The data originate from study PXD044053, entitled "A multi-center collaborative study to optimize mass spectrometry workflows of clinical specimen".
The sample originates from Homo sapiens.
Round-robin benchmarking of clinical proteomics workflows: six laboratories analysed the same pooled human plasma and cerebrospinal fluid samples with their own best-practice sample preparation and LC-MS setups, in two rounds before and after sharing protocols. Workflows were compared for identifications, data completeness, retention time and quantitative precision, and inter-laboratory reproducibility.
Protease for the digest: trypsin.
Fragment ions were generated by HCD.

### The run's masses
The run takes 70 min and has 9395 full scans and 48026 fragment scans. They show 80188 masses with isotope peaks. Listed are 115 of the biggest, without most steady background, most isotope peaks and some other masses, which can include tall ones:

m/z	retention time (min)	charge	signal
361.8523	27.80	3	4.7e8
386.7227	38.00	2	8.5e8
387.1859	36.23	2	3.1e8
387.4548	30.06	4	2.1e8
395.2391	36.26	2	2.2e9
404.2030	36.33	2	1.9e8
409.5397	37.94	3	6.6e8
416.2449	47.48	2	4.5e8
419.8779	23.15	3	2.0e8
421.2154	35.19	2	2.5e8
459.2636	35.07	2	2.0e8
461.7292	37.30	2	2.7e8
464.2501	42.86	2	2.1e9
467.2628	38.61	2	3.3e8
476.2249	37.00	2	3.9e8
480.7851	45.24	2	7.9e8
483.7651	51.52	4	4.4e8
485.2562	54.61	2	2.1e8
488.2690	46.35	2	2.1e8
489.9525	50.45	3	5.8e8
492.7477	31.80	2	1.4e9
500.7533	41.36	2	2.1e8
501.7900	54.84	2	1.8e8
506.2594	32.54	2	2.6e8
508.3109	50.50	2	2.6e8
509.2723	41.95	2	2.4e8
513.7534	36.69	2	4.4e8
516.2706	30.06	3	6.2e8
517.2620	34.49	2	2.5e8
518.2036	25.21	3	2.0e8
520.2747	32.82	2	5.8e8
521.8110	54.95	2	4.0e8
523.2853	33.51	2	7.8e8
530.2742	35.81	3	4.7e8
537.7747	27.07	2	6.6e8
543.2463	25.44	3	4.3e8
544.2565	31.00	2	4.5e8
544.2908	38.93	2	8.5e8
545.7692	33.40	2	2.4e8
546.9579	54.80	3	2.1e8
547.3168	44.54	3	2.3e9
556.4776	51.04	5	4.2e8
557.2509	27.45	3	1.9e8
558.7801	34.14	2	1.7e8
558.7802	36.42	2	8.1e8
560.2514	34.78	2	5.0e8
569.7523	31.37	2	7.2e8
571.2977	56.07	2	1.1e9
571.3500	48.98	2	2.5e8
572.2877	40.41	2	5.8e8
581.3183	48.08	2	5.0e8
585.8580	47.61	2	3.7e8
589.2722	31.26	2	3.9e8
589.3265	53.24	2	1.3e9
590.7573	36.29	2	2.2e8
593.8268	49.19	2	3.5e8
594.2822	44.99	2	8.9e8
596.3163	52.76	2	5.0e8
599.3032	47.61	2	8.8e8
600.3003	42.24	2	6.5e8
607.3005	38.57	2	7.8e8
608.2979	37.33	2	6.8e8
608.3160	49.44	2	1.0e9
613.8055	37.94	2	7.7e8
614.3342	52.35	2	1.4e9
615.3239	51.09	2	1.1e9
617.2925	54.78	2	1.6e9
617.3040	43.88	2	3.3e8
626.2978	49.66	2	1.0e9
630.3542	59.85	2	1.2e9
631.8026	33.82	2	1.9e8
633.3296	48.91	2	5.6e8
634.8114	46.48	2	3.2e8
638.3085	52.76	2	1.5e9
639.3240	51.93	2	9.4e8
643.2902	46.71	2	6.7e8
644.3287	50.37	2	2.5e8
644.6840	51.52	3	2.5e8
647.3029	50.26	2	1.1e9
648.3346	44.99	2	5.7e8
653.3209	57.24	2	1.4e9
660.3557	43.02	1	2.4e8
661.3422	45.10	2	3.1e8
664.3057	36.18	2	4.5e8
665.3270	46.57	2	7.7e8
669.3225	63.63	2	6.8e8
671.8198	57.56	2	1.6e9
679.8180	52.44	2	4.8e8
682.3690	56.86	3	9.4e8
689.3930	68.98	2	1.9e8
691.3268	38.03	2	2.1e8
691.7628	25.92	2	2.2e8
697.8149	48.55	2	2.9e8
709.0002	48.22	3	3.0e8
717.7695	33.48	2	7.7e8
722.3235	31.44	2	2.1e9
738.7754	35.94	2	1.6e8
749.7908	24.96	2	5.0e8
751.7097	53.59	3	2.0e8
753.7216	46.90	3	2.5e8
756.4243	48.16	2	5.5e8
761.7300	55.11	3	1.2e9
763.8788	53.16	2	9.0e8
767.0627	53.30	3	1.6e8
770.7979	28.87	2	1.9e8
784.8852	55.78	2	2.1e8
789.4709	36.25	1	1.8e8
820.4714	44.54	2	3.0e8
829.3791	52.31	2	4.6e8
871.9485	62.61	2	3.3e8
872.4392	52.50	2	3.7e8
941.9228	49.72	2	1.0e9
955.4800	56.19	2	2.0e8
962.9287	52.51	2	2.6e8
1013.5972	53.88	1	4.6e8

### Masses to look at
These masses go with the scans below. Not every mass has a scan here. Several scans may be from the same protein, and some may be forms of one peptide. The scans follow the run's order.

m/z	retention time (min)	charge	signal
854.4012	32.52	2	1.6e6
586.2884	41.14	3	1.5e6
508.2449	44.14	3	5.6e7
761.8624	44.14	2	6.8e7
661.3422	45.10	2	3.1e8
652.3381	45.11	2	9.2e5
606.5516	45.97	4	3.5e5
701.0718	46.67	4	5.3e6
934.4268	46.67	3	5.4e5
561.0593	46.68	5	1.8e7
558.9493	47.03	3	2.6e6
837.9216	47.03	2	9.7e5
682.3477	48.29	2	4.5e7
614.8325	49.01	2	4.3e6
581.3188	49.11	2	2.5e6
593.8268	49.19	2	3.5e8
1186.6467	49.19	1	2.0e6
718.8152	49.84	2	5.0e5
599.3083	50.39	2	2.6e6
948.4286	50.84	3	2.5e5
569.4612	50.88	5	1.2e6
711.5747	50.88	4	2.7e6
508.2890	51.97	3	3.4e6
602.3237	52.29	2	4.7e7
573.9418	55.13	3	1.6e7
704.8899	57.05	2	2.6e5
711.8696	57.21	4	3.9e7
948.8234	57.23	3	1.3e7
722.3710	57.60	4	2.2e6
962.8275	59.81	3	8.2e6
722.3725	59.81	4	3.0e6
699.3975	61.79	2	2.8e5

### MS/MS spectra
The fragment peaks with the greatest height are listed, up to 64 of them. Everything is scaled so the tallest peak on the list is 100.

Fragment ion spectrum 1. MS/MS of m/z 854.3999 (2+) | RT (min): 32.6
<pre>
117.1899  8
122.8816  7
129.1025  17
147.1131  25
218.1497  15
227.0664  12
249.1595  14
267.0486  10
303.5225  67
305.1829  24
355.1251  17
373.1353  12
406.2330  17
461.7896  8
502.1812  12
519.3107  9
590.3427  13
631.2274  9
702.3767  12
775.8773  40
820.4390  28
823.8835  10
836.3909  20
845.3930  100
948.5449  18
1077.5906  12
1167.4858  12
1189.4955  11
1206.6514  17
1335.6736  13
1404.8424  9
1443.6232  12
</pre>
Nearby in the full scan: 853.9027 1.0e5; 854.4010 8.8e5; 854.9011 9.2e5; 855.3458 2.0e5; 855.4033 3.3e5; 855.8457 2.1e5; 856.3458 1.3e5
Peptide matches: {"(+42.01)-DSQEEEKTEALTSAK": "strong, 90%"}
Ions assigned:
ion	m/z
parent-H2O^2+	845.3930
y(14)^2+	775.8773
y(8)	820.4390
y(1)	147.1131
y(3)	305.1829
y(9)	948.5449
y(1)-H2O	129.1025
b(3)-H2O	355.1251
y(4)	406.2330
y(2)	218.1497
y(6)	590.3427
y(12)	1335.6736
y(7)-NH3	702.3767
y(10)	1077.5906
b(4)	502.1812
b(3)	373.1353
b(2)-H2O	227.0664
b(10)	1189.4955
b(5)	631.2274
y(5)	519.3107

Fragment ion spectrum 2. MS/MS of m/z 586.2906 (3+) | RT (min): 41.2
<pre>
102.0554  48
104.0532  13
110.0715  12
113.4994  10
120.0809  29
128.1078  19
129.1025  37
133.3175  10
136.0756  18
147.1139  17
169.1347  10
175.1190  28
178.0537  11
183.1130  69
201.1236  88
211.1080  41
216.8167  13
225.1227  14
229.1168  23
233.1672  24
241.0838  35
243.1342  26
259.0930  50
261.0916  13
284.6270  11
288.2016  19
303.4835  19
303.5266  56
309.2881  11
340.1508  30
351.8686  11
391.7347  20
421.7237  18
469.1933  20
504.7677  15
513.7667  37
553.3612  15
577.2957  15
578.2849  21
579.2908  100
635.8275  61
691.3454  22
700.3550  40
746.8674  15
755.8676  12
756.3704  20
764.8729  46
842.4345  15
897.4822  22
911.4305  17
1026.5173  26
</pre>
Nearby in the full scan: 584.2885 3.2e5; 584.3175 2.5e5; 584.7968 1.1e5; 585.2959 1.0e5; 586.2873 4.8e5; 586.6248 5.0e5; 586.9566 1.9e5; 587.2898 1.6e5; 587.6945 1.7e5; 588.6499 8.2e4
Peptide matches: {"EVEELMEDTQHKLR": "very strong, 99%"}
Ions assigned:
ion	m/z
y(9)^2+	579.2908
a(2)	201.1236
y(10)^2+	635.8275
internal EE	259.0930
a(1)	102.0554
y(12)^2+	764.8729
b(2)-H2O	211.1080
y(11)^2+	700.3550
y(8)^2+	513.7667
b(3)-H2O	340.1508
y(1)	175.1190
y(8)	1026.5173
internal EL	243.1342
b(2)	229.1168
y(7)	897.4822
y(11)-H2O^2+	691.3454
y(12)-NH3^2+	756.3704
y(6)^2+	391.7347
b(4)-H2O	469.1933
y(2)	288.2016
y(8)-H2O^2+	504.7677
y(4)	553.3612
internal EL-H2O	225.1227
M immonium	104.0532
internal ME	261.0916
y(12)-H2O^2+	755.8676
H immonium	110.0715

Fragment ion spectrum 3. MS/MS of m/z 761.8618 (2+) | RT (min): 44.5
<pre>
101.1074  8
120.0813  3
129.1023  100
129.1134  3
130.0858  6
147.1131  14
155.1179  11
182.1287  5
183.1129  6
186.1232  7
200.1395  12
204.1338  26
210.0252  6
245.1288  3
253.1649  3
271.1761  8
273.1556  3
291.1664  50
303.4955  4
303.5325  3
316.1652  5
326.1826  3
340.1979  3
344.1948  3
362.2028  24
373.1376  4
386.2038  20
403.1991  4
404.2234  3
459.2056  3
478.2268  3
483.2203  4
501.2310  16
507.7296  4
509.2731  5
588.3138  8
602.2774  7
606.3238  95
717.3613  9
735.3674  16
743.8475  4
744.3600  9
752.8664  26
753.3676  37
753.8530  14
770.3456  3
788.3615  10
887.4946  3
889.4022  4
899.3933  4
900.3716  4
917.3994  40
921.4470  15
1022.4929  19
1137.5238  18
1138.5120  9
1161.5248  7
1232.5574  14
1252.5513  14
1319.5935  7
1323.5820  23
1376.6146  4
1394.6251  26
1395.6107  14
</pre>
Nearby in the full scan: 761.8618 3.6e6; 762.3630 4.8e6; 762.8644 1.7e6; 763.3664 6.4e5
Peptide matches: {"KAADDTWEPFASGK": "very strong, 99%"}
Ions assigned:
ion	m/z
y(1)-H2O	129.1023
y(6)	606.3238
y(3)	291.1664
b(8)	917.3994
parent-H2O^2+ isotope	753.3676
parent-H2O^2+	752.8664
y(2)	204.1338
y(13)	1394.6251
y(4)	362.2028
y(12)	1323.5820
b(4)	386.2038
y(9)	1022.4929
y(10)	1137.5238
y(7)	735.3674
b(5)	501.2310
y(8)	921.4470
y(1)	147.1131
b(11)	1232.5574
y(11)	1252.5513
b(2)	200.1395
b(7)	788.3615
y(7)-H2O	717.3613
b(3)	271.1761
a(1)	101.1074
y(6)-H2O	588.3138
b(6)	602.2774
b(10)	1161.5248
b(12)	1319.5935
y(2)-H2O	186.1232
y(1)-NH3	130.0858
b(2)-NH3	183.1129
y(5)	509.2731
b(2)-H2O	182.1287
internal PFA	316.1652
internal PFAS	403.1991
b(8)-H2O	899.3933
b(5)-H2O	483.2203
a(8)	889.4022
b(9)^2+	507.7296
b(8)-NH3	900.3716
b(13)	1376.6146
internal AADD	373.1376
b(3)-H2O	253.1649
b(8)^2+	459.2056
F immonium	120.0813
b(7)-H2O	770.3456
y(4)-H2O	344.1948
internal PF	245.1288
y(3)-H2O	273.1556

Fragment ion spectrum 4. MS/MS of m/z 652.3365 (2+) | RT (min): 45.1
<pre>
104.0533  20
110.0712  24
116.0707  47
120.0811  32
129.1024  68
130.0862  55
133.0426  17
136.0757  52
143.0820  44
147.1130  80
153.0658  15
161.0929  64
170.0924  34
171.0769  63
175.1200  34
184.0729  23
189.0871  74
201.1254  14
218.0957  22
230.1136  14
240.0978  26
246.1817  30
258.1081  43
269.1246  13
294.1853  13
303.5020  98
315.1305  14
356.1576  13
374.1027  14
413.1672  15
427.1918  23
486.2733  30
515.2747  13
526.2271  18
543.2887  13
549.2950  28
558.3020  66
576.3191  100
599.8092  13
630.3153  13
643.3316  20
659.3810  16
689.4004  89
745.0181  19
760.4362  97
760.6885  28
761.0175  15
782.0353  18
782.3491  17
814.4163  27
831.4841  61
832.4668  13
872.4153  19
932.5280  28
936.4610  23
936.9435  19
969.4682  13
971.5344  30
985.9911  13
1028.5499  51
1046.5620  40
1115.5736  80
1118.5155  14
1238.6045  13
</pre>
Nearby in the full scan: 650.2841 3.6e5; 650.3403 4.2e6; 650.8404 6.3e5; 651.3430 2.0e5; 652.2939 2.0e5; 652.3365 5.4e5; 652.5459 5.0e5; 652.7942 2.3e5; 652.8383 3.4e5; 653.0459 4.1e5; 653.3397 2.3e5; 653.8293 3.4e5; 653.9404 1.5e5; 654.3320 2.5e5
Peptide matches: {"STSGGT(-18.01)AALGC(+57.02)LVK": "weak, 40%", "STS(-18.01)GGTAALGC(+57.02)LVK": "weak, 40%"}
These differ only in where the modification sits.
Ions assigned (best match):
ion	m/z
y(5)	576.3191
y(7)	760.4362
y(6)	689.4004
y(12)	1115.5736
y(1)	147.1130
b(2)	189.0871
y(1)-H2O	129.1024
y(12)^2+	558.3020
a(2)	161.0929
b(2)-H2O	171.0769
y(8)	831.4841
y(1)-NH3	130.0862
y(11)	1028.5499
internal AA	143.0820
b(3)-H2O	258.1081
y(2)	246.1817
y(10)	971.5344
y(10)^2+	486.2733
y(12)-H2O^2+	549.2950
parent-H2O^2+	643.3316
b(7)-H2O	526.2271
C(cam) immonium	133.0426
b(4)-H2O	315.1305
y(13)-H2O^2+	599.8092
internal GGT(-18.01)A	269.1246

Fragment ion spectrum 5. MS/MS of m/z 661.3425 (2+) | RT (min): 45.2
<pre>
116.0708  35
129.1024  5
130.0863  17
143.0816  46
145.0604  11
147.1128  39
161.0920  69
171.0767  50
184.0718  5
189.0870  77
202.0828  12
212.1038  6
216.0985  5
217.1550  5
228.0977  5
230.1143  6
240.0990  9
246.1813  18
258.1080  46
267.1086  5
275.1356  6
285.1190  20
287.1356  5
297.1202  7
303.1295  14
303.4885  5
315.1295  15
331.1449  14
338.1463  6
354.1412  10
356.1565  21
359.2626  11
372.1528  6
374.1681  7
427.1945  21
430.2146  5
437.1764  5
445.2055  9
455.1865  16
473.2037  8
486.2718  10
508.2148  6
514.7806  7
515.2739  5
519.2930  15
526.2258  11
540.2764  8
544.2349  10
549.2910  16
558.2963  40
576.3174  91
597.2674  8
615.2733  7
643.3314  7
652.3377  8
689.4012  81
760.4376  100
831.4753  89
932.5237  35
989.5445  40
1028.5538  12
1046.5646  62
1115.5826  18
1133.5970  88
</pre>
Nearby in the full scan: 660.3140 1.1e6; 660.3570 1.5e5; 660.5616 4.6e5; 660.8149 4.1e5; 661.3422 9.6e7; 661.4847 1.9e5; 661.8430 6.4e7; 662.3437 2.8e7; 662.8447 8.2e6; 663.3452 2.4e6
Peptide matches: {"STSGGTAALGC(+57.02)LVK": "very strong, 99%"}
Ions assigned:
ion	m/z
y(7)	760.4376
y(5)	576.3174
y(8)	831.4753
y(12)	1133.5970
y(6)	689.4012
b(2)	189.0870
a(2)	161.0920
y(11)	1046.5646
b(2)-H2O	171.0767
internal AA	143.0816
b(3)-H2O	258.1080
y(10)	989.5445
y(12)-H2O^2+	558.2963
y(1)	147.1128
y(9)	932.5237
y(12)-H2O	1115.5826
y(2)	246.1813
y(1)-NH3	130.0863
y(4)	519.2930
b(4)-H2O	315.1295
internal LGC(+57.02)	331.1449
internal TSGG	303.1295
y(11)-H2O	1028.5538
internal SGG	202.0828
internal SG	145.0604
y(3)	359.2626
b(7)-H2O	544.2349
y(10)-H2O^2+	486.2718
b(6)-H2O	473.2037
parent-H2O^2+	652.3377
b(8)-H2O	615.2733
y(11)-H2O^2+	514.7806
internal GTA-H2O	212.1038
b(5)-H2O	372.1528
internal GTA	230.1143
internal SGG-H2O	184.0718
y(1)-H2O	129.1024
y(11)-NH3^2+	515.2739
internal GC(+57.02)LV	430.2146
internal GGT	216.0985
internal GGTA	287.1356

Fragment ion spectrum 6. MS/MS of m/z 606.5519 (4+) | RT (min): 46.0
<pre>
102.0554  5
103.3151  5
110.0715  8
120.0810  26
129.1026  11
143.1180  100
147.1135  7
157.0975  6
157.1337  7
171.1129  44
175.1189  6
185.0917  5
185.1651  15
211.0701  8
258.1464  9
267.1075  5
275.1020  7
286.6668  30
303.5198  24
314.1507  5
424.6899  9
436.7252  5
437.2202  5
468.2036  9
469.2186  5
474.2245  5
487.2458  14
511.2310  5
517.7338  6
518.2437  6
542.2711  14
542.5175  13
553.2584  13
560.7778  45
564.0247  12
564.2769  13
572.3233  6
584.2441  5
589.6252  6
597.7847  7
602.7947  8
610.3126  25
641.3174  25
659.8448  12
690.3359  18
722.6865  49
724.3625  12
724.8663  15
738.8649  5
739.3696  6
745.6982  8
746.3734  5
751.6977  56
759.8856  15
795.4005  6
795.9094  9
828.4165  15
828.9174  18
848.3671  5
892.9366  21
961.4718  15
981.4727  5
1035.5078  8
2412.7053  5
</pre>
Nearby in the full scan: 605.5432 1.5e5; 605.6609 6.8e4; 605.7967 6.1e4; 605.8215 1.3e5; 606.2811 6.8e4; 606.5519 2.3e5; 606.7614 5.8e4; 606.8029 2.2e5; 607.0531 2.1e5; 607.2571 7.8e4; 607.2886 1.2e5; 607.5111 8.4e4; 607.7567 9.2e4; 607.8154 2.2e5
Peptide matches: {"GISPFHEHAEVVFTANDSGPRR": "very strong, 99%"}
Ions assigned:
ion	m/z
a(2)	143.1180
y(20)^3+	751.6977
y(19)^3+	722.6865
y(10)^2+	560.7778
b(2)	171.1129
y(5)^2+	286.6668
F immonium	120.0810
y(11)^2+	610.3126
y(17)^3+	641.3174
y(16)^2+	892.9366
y(18)^3+	690.3359
y(15)^2+ isotope	828.9174
y(15)^2+	828.4165
y(13)^2+ isotope	724.8663
y(14)^2+	759.8856
y(17)^2+	961.4718
y(9)^2+	487.2458
y(19)^4+	542.2711
y(19)^4+ isotope	542.5175
y(20)^4+ isotope	564.2769
b(10)^2+	553.2584
y(20)^4+	564.0247
y(13)^2+	724.3625
y(12)^2+	659.8448
b(3)	258.1464
b(11)^2+	602.7947
H immonium	110.0715
y(5)	572.3233
internal SP-CO	157.0975
y(1)	175.1189
internal PFHE	511.2310
internal HE	267.1075
E immonium	102.0554
y(8)^2+	436.7252
internal SP	185.0917
internal SPFH	469.2186

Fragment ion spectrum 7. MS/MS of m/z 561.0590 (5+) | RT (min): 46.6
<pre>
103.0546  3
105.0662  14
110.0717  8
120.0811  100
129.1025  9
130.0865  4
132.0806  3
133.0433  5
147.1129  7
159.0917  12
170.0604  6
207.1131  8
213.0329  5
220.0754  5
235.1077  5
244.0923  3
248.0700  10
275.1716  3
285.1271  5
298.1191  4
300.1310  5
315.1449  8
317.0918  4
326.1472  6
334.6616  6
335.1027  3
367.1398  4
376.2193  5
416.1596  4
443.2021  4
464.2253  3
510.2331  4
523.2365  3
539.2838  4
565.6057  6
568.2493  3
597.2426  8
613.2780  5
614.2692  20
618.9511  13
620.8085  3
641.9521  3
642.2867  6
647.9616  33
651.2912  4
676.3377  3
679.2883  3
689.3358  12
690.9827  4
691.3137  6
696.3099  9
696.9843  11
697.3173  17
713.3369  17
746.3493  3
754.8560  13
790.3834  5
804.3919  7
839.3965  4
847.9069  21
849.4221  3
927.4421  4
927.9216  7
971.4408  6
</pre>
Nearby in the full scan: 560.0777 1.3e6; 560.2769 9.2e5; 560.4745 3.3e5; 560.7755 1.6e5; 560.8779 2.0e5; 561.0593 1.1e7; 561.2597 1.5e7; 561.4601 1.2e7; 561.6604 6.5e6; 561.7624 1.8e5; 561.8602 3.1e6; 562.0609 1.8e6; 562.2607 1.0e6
Peptide matches: {"WQQGNVFSC(+57.02)SVMHEALHNHYTQK": "very strong, 99%"}
Ions assigned:
ion	m/z
F immonium	120.0811
y(16)^3+	647.9616
y(14)^2+	847.9069
b(5)	614.2692
y(17)^3+ isotope	697.3173
b(6)	713.3369
y(15)^3+	618.9511
y(12)^2+	754.8560
y(11)^2+	689.3358
W immonium	159.0917
y(17)^3+	696.9843
internal SC(+57.02)	248.0700
y(1)-H2O	129.1025
b(6)-NH3	696.3099
b(2)	315.1449
H immonium	110.0717
internal FS-CO	207.1131
b(5)-NH3	597.2426
y(1)	147.1129
y(13)^2+	804.3919
y(15)^2+	927.9216
y(14)^3+	565.6057
y(16)^2+	971.4408
y(3)	376.2193
internal QGN	300.1310
C(cam) immonium	133.0433
y(6)	790.3834
internal FS	235.1077
internal SC(+57.02)-CO	220.0754
y(4)	539.2838
b(2)-NH3	298.1191
y(14)-NH3^2+	839.3965
b(3)	443.2021
y(1)-NH3	130.0865
internal SC(+57.02)S-H2O	317.0918
y(7)	927.4421
y(12)-NH3^2+	746.3493
y(7)^2+	464.2253
y(5)	676.3377
y(10)^2+	620.8085
internal SC(+57.02)S	335.1027
y(2)	275.1716

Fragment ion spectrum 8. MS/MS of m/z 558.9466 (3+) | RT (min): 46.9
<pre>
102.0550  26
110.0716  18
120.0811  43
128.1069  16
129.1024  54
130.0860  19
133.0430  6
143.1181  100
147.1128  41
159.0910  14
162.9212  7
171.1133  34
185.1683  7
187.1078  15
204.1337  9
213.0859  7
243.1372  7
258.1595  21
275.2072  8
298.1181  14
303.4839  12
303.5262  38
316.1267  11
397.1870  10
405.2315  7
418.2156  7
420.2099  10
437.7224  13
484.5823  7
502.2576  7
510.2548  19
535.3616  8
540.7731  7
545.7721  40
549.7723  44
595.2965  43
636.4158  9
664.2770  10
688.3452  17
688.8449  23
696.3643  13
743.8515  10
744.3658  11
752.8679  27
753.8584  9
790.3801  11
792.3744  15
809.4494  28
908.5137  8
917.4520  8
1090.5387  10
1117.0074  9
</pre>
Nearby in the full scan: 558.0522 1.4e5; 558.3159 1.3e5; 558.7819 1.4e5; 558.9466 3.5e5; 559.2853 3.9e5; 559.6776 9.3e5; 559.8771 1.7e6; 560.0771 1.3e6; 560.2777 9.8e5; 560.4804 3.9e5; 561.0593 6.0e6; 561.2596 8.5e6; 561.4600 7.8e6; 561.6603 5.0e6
Peptide matches: {"GLEWVANIKQ(+0.98)DGSEK": "very strong, 98%"}
Ions assigned:
ion	m/z
a(2)	143.1181
y(1)-H2O	129.1024
y(1)	147.1128
y(10)^2+	545.7721
b(2)	171.1133
y(13)^2+	752.8679
E immonium	102.0550
y(12)^2+ isotope	688.8449
y(9)^2+	510.2548
y(1)-NH3	130.0860
y(12)^2+	688.3452
y(7)	792.3744
W immonium	159.0910
internal EW-H2O	298.1181
internal EW	316.1267
y(4)	420.2099
y(6)	664.2770
y(10)	1090.5387

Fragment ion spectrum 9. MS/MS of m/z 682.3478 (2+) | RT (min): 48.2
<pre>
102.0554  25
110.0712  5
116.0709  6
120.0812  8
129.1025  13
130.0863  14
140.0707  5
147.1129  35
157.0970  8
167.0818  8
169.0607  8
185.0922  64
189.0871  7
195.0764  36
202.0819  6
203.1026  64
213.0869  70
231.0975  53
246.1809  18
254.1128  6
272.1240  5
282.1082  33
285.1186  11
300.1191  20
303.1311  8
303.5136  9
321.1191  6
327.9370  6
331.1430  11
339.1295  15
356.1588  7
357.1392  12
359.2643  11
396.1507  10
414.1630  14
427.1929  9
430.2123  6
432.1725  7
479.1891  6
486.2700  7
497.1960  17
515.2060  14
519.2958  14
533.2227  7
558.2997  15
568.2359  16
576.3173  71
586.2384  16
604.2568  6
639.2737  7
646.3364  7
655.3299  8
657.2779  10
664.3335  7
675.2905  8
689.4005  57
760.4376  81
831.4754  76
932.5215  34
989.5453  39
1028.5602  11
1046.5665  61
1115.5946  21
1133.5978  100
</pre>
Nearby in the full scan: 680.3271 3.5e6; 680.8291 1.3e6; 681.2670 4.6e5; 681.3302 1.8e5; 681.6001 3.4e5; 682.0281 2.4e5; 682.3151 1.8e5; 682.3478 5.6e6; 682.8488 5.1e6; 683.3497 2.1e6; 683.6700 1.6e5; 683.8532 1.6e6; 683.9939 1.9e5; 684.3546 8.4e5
Compared with scan 5, the neutral mass is about 42.01 Da heavier. The peaks in common include scan 5's y(5), y(6), y(7), y(8), y(9), y(10), y(11) and y(12). Shifted by that mass: scan 5's b(2) to 231.0975.
Peptide matches: {"(+42.01)-STSGGTAALGC(+57.02)LVK": "moderate, 70%"}
Ions assigned:
ion	m/z
y(12)	1133.5978
y(7)	760.4376
y(8)	831.4754
y(5)	576.3173
b(2)-H2O	213.0869
a(2)	203.1026
y(11)	1046.5665
y(6)	689.4005
b(2)	231.0975
y(10)	989.5453
y(1)	147.1129
y(9)	932.5215
a(1)	102.0554
y(12)-H2O	1115.5946
b(3)-H2O	300.1191
y(2)	246.1809
y(12)-H2O^2+	558.2997
b(6)-H2O	515.2060
b(5)-H2O	414.1630
y(1)-NH3	130.0863
y(4)	519.2958
y(1)-H2O	129.1025
b(4)-H2O	357.1392
y(3)	359.2643
y(11)-H2O	1028.5602
internal LGC(+57.02)	331.1430
b(8)-H2O	657.2779
b(8)	675.2905
internal TSGG	303.1311
internal TS	189.0871
b(6)	533.2227
y(10)-H2O^2+	486.2700
b(5)	432.1725
internal SGG	202.0819
b(7)	604.2568
internal GC(+57.02)LV	430.2123

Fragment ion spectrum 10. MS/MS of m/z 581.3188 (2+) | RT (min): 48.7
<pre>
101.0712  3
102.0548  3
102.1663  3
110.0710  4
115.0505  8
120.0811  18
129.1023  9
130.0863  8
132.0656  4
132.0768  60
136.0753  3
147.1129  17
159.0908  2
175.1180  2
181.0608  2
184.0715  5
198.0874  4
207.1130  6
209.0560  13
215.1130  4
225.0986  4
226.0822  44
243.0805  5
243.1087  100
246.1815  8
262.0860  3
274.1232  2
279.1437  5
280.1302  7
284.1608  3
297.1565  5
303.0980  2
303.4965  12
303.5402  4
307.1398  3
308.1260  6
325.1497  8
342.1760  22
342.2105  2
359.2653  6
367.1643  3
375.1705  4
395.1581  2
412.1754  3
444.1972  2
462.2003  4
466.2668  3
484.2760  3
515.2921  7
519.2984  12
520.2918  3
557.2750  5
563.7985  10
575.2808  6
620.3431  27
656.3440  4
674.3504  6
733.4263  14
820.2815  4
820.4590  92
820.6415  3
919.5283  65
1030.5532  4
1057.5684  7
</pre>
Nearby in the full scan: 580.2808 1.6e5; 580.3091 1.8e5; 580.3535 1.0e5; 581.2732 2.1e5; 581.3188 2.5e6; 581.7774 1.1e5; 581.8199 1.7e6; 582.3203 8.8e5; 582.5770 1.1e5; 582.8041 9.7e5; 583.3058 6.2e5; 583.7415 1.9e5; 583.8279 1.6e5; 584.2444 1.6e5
Peptide matches: {"NQVSLTC(+57.02)LVK": "very strong, 99%"}
Ions assigned:
ion	m/z
b(2)	243.1087
y(7)	820.4590
y(8)	919.5283
b(2)-NH3	226.0822
y(5)	620.3431
b(3)	342.1760
y(1)	147.1129
y(6)	733.4263
y(4)	519.2984
y(1)-H2O	129.1023
y(2)	246.1815
b(3)-NH3	325.1497
y(1)-NH3	130.0863
y(9)-H2O^2+	515.2921
y(3)	359.2653
internal LTC(+57.02)	375.1705
internal SLTC(+57.02)	462.2003
b(2)-H2O	225.0986
y(9)-NH3	1030.5532
a(2)	215.1130
Q immonium	101.0712
internal TC(+57.02)	262.0860
internal C(+57.02)L	274.1232

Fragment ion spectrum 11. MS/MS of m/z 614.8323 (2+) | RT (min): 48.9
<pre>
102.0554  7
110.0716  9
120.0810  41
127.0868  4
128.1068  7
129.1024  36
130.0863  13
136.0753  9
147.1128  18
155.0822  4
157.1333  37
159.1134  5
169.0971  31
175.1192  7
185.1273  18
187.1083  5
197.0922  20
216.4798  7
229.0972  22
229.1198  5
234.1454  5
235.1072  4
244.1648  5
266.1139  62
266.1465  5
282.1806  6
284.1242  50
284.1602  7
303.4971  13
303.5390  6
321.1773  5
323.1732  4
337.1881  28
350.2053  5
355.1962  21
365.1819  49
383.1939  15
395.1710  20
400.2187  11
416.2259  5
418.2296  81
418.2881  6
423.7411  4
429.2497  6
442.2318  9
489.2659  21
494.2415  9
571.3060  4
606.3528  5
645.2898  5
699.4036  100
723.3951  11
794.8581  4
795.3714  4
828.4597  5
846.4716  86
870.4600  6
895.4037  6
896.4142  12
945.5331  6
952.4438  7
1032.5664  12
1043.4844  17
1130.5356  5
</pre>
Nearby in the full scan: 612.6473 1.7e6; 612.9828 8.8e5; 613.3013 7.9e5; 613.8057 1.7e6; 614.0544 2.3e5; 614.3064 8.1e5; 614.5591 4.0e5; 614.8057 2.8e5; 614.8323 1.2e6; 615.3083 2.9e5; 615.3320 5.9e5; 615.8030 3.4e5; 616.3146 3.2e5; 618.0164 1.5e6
Peptide matches: {"(+42.01)-GPSVFPLAPSSK": "strong, 90%"}
Ions assigned:
ion	m/z
y(7)	699.4036
y(8)	846.4716
y(4)	418.2296
b(3)-H2O	266.1139
b(3)	284.1242
b(4)-H2O	365.1819
F immonium	120.0810
internal LA-CO	157.1333
y(1)-H2O	129.1024
a(2)	169.0971
a(4)	355.1962
y(5)	489.2659
b(2)	197.0922
internal LA	185.1273
y(1)	147.1128
b(4)	383.1939
y(1)-NH3	130.0863
y(10)	1032.5664
y(4)-H2O	400.2187
internal PSV	284.1602
internal FPLA	429.2497
internal PLA	282.1806
y(9)	945.5331
y(2)	234.1454
y(7)^2+	350.2053
internal SV-CO	159.1134
internal SV	187.1083
y(8)-H2O	828.4597
y(3)	321.1773
y(8)^2+	423.7411

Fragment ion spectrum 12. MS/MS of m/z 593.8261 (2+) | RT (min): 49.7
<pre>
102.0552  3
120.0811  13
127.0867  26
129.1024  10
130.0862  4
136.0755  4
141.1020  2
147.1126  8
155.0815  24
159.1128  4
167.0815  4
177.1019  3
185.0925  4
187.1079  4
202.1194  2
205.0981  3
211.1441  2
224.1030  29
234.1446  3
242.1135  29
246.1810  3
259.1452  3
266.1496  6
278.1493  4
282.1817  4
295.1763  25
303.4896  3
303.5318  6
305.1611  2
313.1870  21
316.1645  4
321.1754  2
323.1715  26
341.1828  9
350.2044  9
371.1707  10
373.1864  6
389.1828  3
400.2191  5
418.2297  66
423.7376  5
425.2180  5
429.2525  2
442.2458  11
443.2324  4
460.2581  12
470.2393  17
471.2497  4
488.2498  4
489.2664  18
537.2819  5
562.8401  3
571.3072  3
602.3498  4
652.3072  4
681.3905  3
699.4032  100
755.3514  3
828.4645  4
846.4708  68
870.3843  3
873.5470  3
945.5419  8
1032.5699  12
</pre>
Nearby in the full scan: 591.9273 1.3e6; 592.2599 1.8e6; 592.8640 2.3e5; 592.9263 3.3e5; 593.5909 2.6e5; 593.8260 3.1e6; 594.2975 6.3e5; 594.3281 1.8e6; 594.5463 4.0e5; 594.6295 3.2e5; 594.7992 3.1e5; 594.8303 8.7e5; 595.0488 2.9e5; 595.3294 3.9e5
Against scan 11, this peptide measures about 42.01 Da lighter. Shared peaks include scan 11's y(4), y(5), y(7), y(7)^2+, y(8), y(8)^2+, y(9) and y(10). Shifted by that mass: that scan's b(2) to 155.0815, b(3) to 242.1135, b(4) to 341.1828.
Peptide matches: {"GPSVFPLAPSSK": "very strong, 99%"}
Ions assigned:
ion	m/z
y(7)	699.4032
y(8)	846.4708
y(4)	418.2297
b(3)	242.1135
b(3)-H2O	224.1030
a(2)	127.0867
b(4)-H2O	323.1715
b(2)	155.0815
a(4)	313.1870
y(5)	489.2664
b(5)-H2O	470.2393
F immonium	120.0811
y(10)	1032.5699
a(5)	460.2581
y(1)-H2O	129.1024
b(4)	341.1828
y(7)^2+	350.2044
y(1)	147.1126
y(9)	945.5419
y(4)-H2O	400.2191
y(8)^2+	423.7376
y(6)	602.3498
y(1)-NH3	130.0862
internal PS-H2O	167.0815
internal PS	185.0925
b(5)	488.2498
y(8)-H2O	828.4645
internal SV	187.1079
internal PLA	282.1817
internal SV-CO	159.1128
y(7)-H2O	681.3905
y(2)	234.1446
internal FPLA	429.2525
internal PL	211.1441
y(3)	321.1754

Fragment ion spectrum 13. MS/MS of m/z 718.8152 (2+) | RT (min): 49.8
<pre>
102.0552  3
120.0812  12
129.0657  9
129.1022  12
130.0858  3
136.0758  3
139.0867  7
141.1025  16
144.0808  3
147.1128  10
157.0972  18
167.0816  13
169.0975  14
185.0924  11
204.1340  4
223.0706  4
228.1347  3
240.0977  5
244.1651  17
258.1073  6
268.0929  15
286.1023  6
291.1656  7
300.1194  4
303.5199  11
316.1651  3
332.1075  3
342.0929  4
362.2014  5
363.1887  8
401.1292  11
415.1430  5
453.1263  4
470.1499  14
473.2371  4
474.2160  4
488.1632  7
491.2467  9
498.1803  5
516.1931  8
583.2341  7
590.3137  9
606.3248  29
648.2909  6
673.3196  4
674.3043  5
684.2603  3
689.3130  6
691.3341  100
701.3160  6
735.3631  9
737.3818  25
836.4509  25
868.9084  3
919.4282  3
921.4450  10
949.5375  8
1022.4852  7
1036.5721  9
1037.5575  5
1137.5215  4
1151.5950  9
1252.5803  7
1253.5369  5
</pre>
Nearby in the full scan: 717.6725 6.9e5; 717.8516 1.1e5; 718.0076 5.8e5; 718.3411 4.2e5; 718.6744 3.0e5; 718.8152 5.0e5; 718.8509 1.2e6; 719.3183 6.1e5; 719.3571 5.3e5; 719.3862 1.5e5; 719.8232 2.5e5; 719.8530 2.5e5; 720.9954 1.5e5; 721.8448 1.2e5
Against scan 3, the neutral mass is about 86.09 Da lighter. Shared peaks include that scan's y(2), y(3), y(4), y(6), y(7), y(8), y(9) and y(10). Shifted by that mass: that scan's b(4) to 300.1194 (b(3) here), b(5) to 415.1430 (b(4) here), b(6) to 516.1931 (b(5) here).
Peptide matches: {"(+42.01)-AADDTWEPFASGK": "strong, 85%"}
Ions assigned:
ion	m/z
y(6)	606.3248
a(2)	157.0972
b(2)-H2O	167.0816
y(1)-H2O	129.1022
F immonium	120.0812
b(2)	185.0924
y(1)	147.1128
y(8)	921.4450
y(7)	735.3631
b(5)	516.1931
y(3)	291.1656
y(9)	1022.4852
b(5)-H2O	498.1803
b(4)	415.1430
y(4)	362.2014
b(3)	300.1194
y(2)	204.1340
y(10)	1137.5215
y(1)-NH3	130.0858
E immonium	102.0552
internal DDT	332.1075
b(6)-H2O	684.2603
internal PFA	316.1651

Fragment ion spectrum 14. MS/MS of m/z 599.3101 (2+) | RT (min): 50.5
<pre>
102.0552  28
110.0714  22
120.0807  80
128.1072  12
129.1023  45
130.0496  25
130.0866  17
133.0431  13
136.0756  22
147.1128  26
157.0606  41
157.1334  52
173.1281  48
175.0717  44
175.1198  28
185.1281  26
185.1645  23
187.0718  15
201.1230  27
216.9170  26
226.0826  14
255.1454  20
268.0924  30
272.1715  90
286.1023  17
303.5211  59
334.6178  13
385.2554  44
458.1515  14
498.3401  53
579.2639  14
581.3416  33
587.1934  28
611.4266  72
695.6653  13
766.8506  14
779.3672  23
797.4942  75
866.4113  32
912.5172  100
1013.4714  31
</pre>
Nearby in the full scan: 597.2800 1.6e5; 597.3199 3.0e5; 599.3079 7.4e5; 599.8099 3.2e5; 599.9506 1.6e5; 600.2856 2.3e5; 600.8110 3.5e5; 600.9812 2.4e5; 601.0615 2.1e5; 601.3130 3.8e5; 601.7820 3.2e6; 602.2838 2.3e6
Peptide matches: {"(+42.01)-DQDGEILLPR": "strong, 90%"}
Ions assigned:
ion	m/z
y(8)	912.5172
y(2)	272.1715
y(7)	797.4942
y(5)	611.4266
y(4)	498.3401
y(3)	385.2554
b(2)-H2O	268.0924
b(5)	587.1934
E immonium	102.0552
y(1)	175.1198
a(1)	130.0496
y(2)-NH3	255.1454
b(2)	286.1023
internal GE	187.0718
b(4)	458.1515

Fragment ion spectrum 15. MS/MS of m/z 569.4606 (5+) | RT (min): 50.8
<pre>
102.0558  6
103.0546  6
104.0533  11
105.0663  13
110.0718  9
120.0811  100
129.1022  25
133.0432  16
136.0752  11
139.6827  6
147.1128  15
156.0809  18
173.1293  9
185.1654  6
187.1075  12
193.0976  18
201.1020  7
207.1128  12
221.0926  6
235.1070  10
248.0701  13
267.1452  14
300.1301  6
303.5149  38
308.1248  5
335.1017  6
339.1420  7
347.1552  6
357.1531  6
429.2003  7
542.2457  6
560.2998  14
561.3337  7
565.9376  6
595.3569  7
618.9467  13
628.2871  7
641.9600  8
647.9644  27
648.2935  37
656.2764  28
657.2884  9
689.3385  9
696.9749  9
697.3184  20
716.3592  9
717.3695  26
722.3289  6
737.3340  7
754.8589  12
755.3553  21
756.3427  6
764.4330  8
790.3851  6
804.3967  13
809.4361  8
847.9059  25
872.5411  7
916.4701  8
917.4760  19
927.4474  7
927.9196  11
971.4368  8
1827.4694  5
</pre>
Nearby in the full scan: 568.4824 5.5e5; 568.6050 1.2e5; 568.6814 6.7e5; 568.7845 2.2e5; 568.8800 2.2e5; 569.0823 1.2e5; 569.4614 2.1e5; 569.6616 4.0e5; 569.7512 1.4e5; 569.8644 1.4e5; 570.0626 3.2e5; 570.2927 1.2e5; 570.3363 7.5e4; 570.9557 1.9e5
Against scan 7, this peptide measures about 42.01 Da heavier. The peaks in common include scan 7's y(12)^2+, y(13)^2+, y(14)^2+, y(15)^2+, y(15)^3+, y(16)^2+, y(16)^3+ and y(17)^3+. Moved by the same mass: scan 7's b(2) to 357.1531, b(5) to 656.2764, b(6) to 755.3553.
Peptide matches: {"(+42.01)-WQQGNVFSC(+57.02)SVMHEALHNHYTQK": "strong, 90%"}
Ions assigned:
ion	m/z
F immonium	120.0811
y(16)^3+ isotope	648.2935
b(5)	656.2764
y(16)^3+	647.9644
y(1)-H2O	129.1022
y(14)^2+	847.9059
b(6)	755.3553
C(cam) immonium	133.0432
y(1)	147.1128
y(15)^3+	618.9467
y(13)^2+	804.3967
internal SC(+57.02)	248.0701
internal FS-CO	207.1128
internal SV	187.1075
y(12)^2+	754.8589
Y immonium	136.0752
M immonium	104.0533
y(15)^2+	927.9196
internal FS	235.1070
H immonium	110.0718
y(11)^2+	689.3385
y(17)^3+	696.9749
y(16)^2+	971.4368
y(7)	927.4474
a(1)	201.1020
b(2)-H2O	339.1420
b(6)-H2O	737.3340
a(5)	628.2871
y(6)	790.3851
b(4)	542.2457
b(2)	357.1531
E immonium	102.0558
internal QGN	300.1301
internal SC(+57.02)S	335.1017

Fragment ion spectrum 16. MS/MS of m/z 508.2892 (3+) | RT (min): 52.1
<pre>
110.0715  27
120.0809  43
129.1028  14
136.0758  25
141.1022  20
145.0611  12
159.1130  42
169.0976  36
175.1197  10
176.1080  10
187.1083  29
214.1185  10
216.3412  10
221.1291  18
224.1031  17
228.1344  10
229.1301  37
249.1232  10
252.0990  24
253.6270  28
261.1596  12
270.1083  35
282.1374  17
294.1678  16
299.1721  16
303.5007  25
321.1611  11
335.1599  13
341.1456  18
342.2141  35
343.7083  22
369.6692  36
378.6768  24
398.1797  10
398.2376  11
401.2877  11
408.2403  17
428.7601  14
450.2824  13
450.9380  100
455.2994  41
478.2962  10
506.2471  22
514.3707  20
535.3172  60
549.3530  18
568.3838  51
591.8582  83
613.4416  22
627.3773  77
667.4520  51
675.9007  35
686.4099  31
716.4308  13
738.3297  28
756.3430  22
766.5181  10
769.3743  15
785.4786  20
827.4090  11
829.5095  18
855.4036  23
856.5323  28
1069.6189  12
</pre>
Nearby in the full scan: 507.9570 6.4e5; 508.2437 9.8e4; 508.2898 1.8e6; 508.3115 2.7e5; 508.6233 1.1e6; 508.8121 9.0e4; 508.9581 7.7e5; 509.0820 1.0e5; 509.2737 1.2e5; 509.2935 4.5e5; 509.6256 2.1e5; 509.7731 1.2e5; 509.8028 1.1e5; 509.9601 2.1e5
Peptide matches: {"(+27.99)-GSPAINVAVHVFRK": "strong, 85%"}
Ions assigned:
ion	m/z
y(12)^3+	450.9380
y(10)^2+	591.8582
y(11)^2+	627.3773
y(9)^2+	535.3172
F immonium	120.0809
b(3)	270.1083
y(12)^2+	675.9007
y(5)	686.4099
H immonium	110.0715
b(3)-H2O	252.0990
y(5)^2+	343.7083
y(6)	785.4786
y(4)	549.3530
b(4)	341.1456
internal AIN	299.1721
y(7)^2+	428.7601
y(1)-H2O	129.1028
y(3)	450.2824
a(2)	145.0611
y(9)	1069.6189
internal AINV	398.2376
y(8)^2+	478.2962

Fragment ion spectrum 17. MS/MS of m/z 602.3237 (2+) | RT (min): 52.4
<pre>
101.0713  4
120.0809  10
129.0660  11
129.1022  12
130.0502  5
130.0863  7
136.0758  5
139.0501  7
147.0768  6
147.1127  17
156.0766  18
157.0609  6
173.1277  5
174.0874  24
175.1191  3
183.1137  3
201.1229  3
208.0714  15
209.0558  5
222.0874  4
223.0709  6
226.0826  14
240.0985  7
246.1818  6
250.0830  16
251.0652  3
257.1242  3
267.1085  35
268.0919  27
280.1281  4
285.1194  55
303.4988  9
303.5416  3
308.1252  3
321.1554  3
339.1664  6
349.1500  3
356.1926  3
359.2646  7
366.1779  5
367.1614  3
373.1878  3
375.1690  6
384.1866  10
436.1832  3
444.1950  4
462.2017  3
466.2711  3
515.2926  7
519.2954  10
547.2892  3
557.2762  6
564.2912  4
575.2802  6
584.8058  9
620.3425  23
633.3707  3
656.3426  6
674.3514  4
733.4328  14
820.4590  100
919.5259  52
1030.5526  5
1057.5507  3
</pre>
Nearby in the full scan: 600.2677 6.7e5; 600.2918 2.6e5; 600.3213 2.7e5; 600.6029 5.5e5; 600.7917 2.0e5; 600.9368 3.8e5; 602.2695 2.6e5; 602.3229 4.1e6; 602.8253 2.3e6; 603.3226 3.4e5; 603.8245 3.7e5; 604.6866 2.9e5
Against scan 10, the neutral mass is about 42.01 Da heavier. The peaks in common include that scan's y(1), y(2), y(3), y(4), y(5), y(6), y(7) and y(8). Moved by the same mass: that scan's b(2) to 285.1194, b(3) to 384.1866.
Peptide matches: {"(+42.01)-NQVSLTC(+57.02)LVK": "moderate, 65%"}
Ions assigned:
ion	m/z
y(7)	820.4590
b(2)	285.1194
y(8)	919.5259
b(2)-H2O	267.1085
b(2)-NH3	268.0919
y(5)	620.3425
y(1)	147.1127
y(6)	733.4328
y(1)-H2O	129.1022
a(1)	129.0660
b(3)	384.1866
y(4)	519.2954
y(3)	359.2646
y(9)-H2O^2+	515.2926
y(1)-NH3	130.0863
internal LTC(+57.02)	375.1690
y(2)	246.1818
b(1)	157.0609
b(3)-H2O	366.1779
y(9)-NH3	1030.5526
internal SL-CO	173.1277
Q immonium	101.0713
internal SLTC(+57.02)	462.2017
a(3)	356.1926
internal C(+57.02)LV	373.1878
internal SL	201.1229
internal SL-H2O	183.1137
a(2)	257.1242
b(3)-NH3	367.1614

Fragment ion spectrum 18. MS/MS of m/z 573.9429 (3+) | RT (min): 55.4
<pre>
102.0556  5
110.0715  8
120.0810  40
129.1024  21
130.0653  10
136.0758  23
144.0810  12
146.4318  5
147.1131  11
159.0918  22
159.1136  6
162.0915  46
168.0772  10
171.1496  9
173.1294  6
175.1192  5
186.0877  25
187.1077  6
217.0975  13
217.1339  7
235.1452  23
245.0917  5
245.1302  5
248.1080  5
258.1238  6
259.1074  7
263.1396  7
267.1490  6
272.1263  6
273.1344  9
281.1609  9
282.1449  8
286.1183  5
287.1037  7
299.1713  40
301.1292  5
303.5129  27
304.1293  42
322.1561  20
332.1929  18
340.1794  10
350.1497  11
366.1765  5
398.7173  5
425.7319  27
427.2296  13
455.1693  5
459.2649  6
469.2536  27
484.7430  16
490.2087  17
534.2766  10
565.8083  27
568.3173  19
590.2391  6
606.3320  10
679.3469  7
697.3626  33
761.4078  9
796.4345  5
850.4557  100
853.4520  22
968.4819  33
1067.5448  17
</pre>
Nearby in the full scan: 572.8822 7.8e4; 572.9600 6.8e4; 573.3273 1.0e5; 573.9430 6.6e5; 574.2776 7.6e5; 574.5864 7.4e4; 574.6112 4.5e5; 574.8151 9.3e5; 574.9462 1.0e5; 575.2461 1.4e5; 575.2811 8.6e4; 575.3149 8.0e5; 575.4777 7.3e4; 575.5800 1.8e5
Peptide matches: {"(+42.01)-FNWYVDGVEVHNAK": "moderate, 80%"}
Ions assigned:
ion	m/z
a(1)	162.0915
b(2)	304.1293
F immonium	120.0810
y(9)	968.4819
y(6)	697.3626
y(4)	469.2536
internal NA	186.0877
Y immonium	136.0758
internal YV-CO	235.1452
W immonium	159.0918
y(8)	853.4520
y(1)-H2O	129.1024
internal WY-CO	322.1561
y(5)	568.3173
y(3)	332.1929
y(10)	1067.5448
b(3)	490.2087
y(9)^2+	484.7430
y(8)^2+	427.2296
internal WY	350.1497
y(1)	147.1131
y(10)^2+	534.2766
y(6)-H2O^2+	340.1794
internal NW-CO	273.1344
H immonium	110.0715
internal YV	263.1396
b(2)-NH3	287.1037
y(6)-H2O	679.3469
internal VDG	272.1263
y(7)^2+	398.7173
E immonium	102.0556
internal NW	301.1292
internal EVH	366.1765
b(2)-H2O	286.1183
y(7)	796.4345

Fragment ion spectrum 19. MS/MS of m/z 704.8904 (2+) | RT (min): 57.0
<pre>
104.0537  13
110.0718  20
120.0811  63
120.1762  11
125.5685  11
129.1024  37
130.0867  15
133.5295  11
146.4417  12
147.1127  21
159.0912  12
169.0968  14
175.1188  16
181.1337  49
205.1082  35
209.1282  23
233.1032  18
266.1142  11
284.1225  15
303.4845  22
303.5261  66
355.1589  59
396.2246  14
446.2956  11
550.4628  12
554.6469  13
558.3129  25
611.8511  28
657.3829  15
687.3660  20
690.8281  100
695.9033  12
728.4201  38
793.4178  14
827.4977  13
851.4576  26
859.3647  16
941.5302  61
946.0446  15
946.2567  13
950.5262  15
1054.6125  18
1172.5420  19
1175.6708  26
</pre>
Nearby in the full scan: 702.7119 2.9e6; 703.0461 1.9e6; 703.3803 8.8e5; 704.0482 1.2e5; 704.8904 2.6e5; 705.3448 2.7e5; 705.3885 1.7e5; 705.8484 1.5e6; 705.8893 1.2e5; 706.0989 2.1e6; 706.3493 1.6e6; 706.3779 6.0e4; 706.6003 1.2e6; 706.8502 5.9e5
Peptide matches: {"(+42.01)-GSPAINVAVHVFR": "moderate, 80%"}
Ions assigned:
ion	m/z
F immonium	120.0811
y(8)	941.5302
b(4)	355.1589
y(6)	728.4201
y(11)^2+	611.8511
b(9)	851.4576
y(4)	558.3129
H immonium	110.0718
y(9)	1054.6125
y(1)	175.1188
y(5)	657.3829
b(3)	284.1225
internal PAIN	396.2246
y(7)	827.4977
b(3)-H2O	266.1142

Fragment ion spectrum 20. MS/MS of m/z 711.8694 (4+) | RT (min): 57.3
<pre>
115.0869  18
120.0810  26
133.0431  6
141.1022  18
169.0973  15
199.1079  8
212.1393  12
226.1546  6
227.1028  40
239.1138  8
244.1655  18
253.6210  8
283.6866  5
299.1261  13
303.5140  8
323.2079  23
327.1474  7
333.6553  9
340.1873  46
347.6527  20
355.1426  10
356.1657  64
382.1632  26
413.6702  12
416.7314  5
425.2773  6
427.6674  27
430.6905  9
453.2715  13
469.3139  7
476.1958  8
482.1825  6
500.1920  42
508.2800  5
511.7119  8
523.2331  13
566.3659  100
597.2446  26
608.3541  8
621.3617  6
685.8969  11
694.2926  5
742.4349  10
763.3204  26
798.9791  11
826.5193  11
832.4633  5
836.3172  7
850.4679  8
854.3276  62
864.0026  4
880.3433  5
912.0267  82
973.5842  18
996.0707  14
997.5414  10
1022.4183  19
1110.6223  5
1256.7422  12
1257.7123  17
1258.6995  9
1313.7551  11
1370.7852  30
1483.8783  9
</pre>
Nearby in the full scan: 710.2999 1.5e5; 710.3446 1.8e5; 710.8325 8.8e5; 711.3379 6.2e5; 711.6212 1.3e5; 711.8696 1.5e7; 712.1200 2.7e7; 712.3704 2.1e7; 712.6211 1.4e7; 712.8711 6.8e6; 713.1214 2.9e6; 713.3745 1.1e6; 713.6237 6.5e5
Peptide matches: {"THTC(+57.02)PPC(+57.02)PAPELLGGPSVFLFPPKPK": "very strong, 98%"}
Ions assigned:
ion	m/z
y(5)	566.3659
y(17)^2+	912.0267
b(7)	854.3276
internal PEL	340.1873
b(4)	500.1920
internal PE	227.1028
y(13)	1370.7852
b(7)^2+	427.6674
F immonium	120.0810
b(5)	597.2446
internal PPK	323.2079
b(6)^2+	347.6527
b(9)	1022.4183
internal PA-CO	141.1022
y(2)	244.1655
y(8)	973.5842
internal PA	169.0973
y(19)^2+	996.0707
b(5)^2+	299.1261
internal PELL	453.2715
internal PPC(+57.02)PA	523.2331
y(11)	1256.7422
y(7)	826.5193
y(15)^2+	798.9791
y(13)^2+	685.8969
y(12)	1313.7551
y(14)^2+	742.4349
internal C(+57.02)PP	355.1426
y(14)	1483.8783
b(8)^2+	476.1958
b(9)^2+	511.7119
y(17)^3+	608.3541
b(2)	239.1138
internal PE-CO	199.1079
b(7)-H2O	836.3172
y(4)	469.3139
b(4)-H2O	482.1825
internal PAPELL	621.3617
y(2)-H2O	226.1546
C(cam) immonium	133.0431
b(6)	694.2926
internal PAPEL	508.2800
y(5)^2+	283.6866

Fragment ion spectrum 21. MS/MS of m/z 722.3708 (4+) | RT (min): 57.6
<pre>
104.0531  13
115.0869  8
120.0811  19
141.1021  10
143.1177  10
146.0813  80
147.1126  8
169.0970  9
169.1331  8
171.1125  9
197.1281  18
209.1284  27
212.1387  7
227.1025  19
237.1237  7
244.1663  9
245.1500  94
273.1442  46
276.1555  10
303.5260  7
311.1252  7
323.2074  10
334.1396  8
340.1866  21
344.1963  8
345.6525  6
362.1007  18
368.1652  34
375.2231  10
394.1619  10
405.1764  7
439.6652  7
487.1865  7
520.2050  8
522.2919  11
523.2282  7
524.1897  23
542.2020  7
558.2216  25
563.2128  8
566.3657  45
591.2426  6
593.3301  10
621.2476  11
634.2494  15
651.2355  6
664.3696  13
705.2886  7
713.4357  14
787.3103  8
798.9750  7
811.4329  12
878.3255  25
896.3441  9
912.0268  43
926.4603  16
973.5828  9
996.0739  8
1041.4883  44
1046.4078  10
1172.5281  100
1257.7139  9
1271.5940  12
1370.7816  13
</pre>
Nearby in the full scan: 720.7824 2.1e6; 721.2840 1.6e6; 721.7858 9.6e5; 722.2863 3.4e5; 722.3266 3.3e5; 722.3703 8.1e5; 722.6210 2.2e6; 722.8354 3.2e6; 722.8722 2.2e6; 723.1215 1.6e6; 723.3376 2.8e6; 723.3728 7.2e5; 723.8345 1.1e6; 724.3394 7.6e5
Peptide matches: {"(+42.01)-THTC(+57.02)PPC(+57.02)PAPELLGGPSVFLFPPKPK": "very weak, 35%"}
Ions assigned:
ion	m/z
y(5)	566.3657
y(17)^2+	912.0268
b(7)-H2O	878.3255
b(4)-H2O	524.1897
internal PEL	340.1866
F immonium	120.0811
y(6)	713.4357
y(13)	1370.7816
b(5)-H2O	621.2476
internal PPK	323.2074
b(9)-H2O	1046.4078
y(8)	973.5828
b(7)	896.3441
y(2)	244.1663
y(19)^2+	996.0739
y(1)	147.1126
b(7)-H2O^2+	439.6652
b(4)	542.2020
b(5)-H2O^2+	311.1252
y(15)^2+	798.9750

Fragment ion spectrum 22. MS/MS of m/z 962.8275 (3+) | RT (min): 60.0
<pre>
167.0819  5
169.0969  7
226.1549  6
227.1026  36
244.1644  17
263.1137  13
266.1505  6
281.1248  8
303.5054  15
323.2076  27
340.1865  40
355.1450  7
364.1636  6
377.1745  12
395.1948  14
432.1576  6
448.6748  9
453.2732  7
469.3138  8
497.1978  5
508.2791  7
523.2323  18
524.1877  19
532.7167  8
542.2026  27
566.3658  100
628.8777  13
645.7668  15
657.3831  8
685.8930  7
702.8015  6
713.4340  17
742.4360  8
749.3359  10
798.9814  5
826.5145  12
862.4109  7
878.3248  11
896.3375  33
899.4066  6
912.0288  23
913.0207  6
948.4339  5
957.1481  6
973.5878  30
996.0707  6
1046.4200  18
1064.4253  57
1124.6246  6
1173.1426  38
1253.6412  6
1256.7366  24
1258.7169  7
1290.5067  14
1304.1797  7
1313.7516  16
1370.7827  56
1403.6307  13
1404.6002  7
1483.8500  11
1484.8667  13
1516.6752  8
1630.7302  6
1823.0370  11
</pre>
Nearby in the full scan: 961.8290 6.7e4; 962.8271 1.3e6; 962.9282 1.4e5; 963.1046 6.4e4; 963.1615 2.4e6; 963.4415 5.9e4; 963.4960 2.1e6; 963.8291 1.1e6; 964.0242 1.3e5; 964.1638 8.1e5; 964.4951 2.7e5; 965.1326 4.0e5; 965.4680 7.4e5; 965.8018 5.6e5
Against scan 20, the neutral mass is about 42.01 Da heavier. The peaks in common include scan 20's y(12), y(13), y(13)^2+, y(14), y(14)^2+, y(15)^2+, y(17)^2+ and y(19)^2+. Shifted by that mass, divided by the ion's charge: scan 20's b(2) to 281.1248, b(4) to 542.2026, b(7) to 896.3375, b(7)^2+ to 448.6748, b(8)^2+ to 497.1978.
Peptide matches: {"(+42.01)-THTC(+57.02)PPC(+57.02)PAPELLGGPSVFLFPPKPK": "strong, 90%"}
Ions assigned:
ion	m/z
y(5)	566.3658
b(9)	1064.4253
y(13)	1370.7827
internal PEL	340.1865
y(22)^2+	1173.1426
internal PE	227.1026
b(7)	896.3375
y(8)	973.5878
b(4)	542.2026
internal PPK	323.2076
y(11)	1256.7366
y(17)^2+	912.0288
b(4)-H2O	524.1877
b(9)-H2O	1046.4200
internal PPC(+57.02)PA	523.2323
y(6)	713.4340
y(2)	244.1644
y(12)	1313.7516
b(11)^2+	645.7668
b(11)	1290.5067
internal PAPE	395.1948
b(2)-H2O	263.1137
y(11)^2+	628.8777
y(7)	826.5145
y(17)	1823.0370
y(14)	1483.8500
b(7)-H2O	878.3248
b(7)^2+	448.6748
b(9)^2+	532.7167
b(2)	281.1248
y(14)^2+	742.4360
y(12)^2+	657.3831
b(13)	1516.6752
y(4)	469.3138
internal PELL	453.2732
y(13)^2+	685.8930
internal PAPEL	508.2791
internal C(+57.02)PP	355.1450
internal PA	169.0969
parent-NH3^3+	957.1481
b(3)-H2O	364.1636
b(15)	1630.7302
y(19)^2+	996.0707
internal PAP	266.1505
y(2)-H2O	226.1549
y(21)^2+	1124.6246
b(8)^2+	497.1978
y(15)^2+	798.9814
b(18)-H2O^2+	948.4339

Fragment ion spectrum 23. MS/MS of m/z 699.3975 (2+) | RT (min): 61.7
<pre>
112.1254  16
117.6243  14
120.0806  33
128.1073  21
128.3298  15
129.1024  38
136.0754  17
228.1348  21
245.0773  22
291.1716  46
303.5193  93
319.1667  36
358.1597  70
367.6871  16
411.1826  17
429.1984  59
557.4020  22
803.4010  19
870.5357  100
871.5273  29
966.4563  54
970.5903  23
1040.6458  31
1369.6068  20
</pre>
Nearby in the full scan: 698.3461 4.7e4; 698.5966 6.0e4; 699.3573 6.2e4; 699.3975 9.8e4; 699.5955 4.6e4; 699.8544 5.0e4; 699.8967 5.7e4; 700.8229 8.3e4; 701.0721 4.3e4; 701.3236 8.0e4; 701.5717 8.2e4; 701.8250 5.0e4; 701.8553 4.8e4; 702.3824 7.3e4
Peptide matches: {"(+42.01)-SDLAVPSELALLK": "very weak, 35%"}
Ions assigned:
ion	m/z
y(8)	870.5357
b(3)	358.1597
b(4)	429.1984
y(1)-H2O	129.1024
y(10)	1040.6458
y(5)	557.4020
b(2)	245.0773
b(4)-H2O	411.1826

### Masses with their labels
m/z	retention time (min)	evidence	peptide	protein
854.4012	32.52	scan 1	(+42.01)-DSQEEEKTEALTSAK	GSN
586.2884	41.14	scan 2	EVEELMEDTQHKLR	DKK3
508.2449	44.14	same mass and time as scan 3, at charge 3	KAADDTWEPFASGK	TTR
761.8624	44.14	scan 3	KAADDTWEPFASGK	TTR
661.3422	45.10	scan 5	STSGGTAALGC(+57.02)LVK	Immunoglobulin gamma-1 heavy chain (P0DOX5) (or a close relative)
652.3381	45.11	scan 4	STSGGT(-18.01)AALGC(+57.02)LVK (only a guess)	Immunoglobulin gamma-1 heavy chain (P0DOX5) (or a close relative), if the peptide is right
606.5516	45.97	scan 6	GISPFHEHAEVVFTANDSGPRR	TTR
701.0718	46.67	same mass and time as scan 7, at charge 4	WQQGNVFSC(+57.02)SVMHEALHNHYTQK	Immunoglobulin gamma-1 heavy chain (P0DOX5) (or a close relative)
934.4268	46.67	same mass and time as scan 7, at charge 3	WQQGNVFSC(+57.02)SVMHEALHNHYTQK	Immunoglobulin gamma-1 heavy chain (P0DOX5) (or a close relative)
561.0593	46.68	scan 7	WQQGNVFSC(+57.02)SVMHEALHNHYTQK	Immunoglobulin gamma-1 heavy chain (P0DOX5) (or a close relative)
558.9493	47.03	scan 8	GLEWVANIKQ(+0.98)DGSEK	IGHV3-7
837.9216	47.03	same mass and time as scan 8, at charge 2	GLEWVANIKQ(+0.98)DGSEK	IGHV3-7
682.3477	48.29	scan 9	(+42.01)-STSGGTAALGC(+57.02)LVK (uncertain)	Immunoglobulin gamma-1 heavy chain (P0DOX5) (or a close relative), if the peptide is right
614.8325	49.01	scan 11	(+42.01)-GPSVFPLAPSSK	Immunoglobulin gamma-1 heavy chain (P0DOX5) (or a close relative)
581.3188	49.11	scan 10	NQVSLTC(+57.02)LVK	Immunoglobulin gamma-1 heavy chain (P0DOX5) (or a close relative)
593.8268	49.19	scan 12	GPSVFPLAPSSK	Immunoglobulin gamma-1 heavy chain (P0DOX5) (or a close relative)
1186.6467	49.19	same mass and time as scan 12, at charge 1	GPSVFPLAPSSK	Immunoglobulin gamma-1 heavy chain (P0DOX5) (or a close relative)
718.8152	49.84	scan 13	(+42.01)-AADDTWEPFASGK	TTR
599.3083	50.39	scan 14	(+42.01)-DQDGEILLPR	DKK3
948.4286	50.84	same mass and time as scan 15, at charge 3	(+42.01)-WQQGNVFSC(+57.02)SVMHEALHNHYTQK	Immunoglobulin gamma-1 heavy chain (P0DOX5) (or a close relative)
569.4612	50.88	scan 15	(+42.01)-WQQGNVFSC(+57.02)SVMHEALHNHYTQK	Immunoglobulin gamma-1 heavy chain (P0DOX5) (or a close relative)
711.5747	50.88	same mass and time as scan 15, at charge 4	(+42.01)-WQQGNVFSC(+57.02)SVMHEALHNHYTQK	Immunoglobulin gamma-1 heavy chain (P0DOX5) (or a close relative)
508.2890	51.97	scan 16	(+27.99)-GSPAINVAVHVFRK	TTR
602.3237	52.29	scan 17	(+42.01)-NQVSLTC(+57.02)LVK (uncertain)	Immunoglobulin gamma-1 heavy chain (P0DOX5) (or a close relative), if the peptide is right
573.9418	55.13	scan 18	(+42.01)-FNWYVDGVEVHNAK (uncertain)	Immunoglobulin gamma-1 heavy chain (P0DOX5) (or a close relative), if the peptide is right
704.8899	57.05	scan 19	(+42.01)-GSPAINVAVHVFR (uncertain)	TTR, if the peptide is right
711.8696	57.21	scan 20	THTC(+57.02)PPC(+57.02)PAPELLGGPSVFLFPPKPK	Immunoglobulin gamma-1 heavy chain (P0DOX5) (or a close relative)
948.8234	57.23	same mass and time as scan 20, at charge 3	THTC(+57.02)PPC(+57.02)PAPELLGGPSVFLFPPKPK	Immunoglobulin gamma-1 heavy chain (P0DOX5) (or a close relative)
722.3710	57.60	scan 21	(+42.01)-THTC(+57.02)PPC(+57.02)PAPELLGGPSVFLFPPKPK (only a guess)	Immunoglobulin gamma-1 heavy chain (P0DOX5) (or a close relative), if the peptide is right
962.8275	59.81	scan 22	(+42.01)-THTC(+57.02)PPC(+57.02)PAPELLGGPSVFLFPPKPK	Immunoglobulin gamma-1 heavy chain (P0DOX5) (or a close relative)
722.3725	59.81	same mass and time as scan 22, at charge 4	(+42.01)-THTC(+57.02)PPC(+57.02)PAPELLGGPSVFLFPPKPK	Immunoglobulin gamma-1 heavy chain (P0DOX5) (or a close relative)
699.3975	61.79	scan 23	(+42.01)-SDLAVPSELALLK (only a guess)	LGALS3BP, if the peptide is right

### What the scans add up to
- Scans 2 and 14: 2 peptides of Dickkopf-related protein 3 (DKK3, Q9UBP4). These scans cover residues 53-66 and 293-302 of its 350 residues.
- Scans 3, 6, 13 and 16: 4 peptides of Transthyretin (TTR, P02766). These scans cover residues 42-68 and 103-124 of its 147 residues. Scan 19 may belong here too.
- Scans 5, 7, 10, 11, 12, 15, 20 and 22: 5 peptides of Immunoglobulin gamma-1 heavy chain (P0DOX5). These scans cover residues 124-149, 225-250, 363-372 and 419-441 of its 449 residues. Each could also come from a close relative. Scans 4, 9, 17, 18 and 21 may belong here too.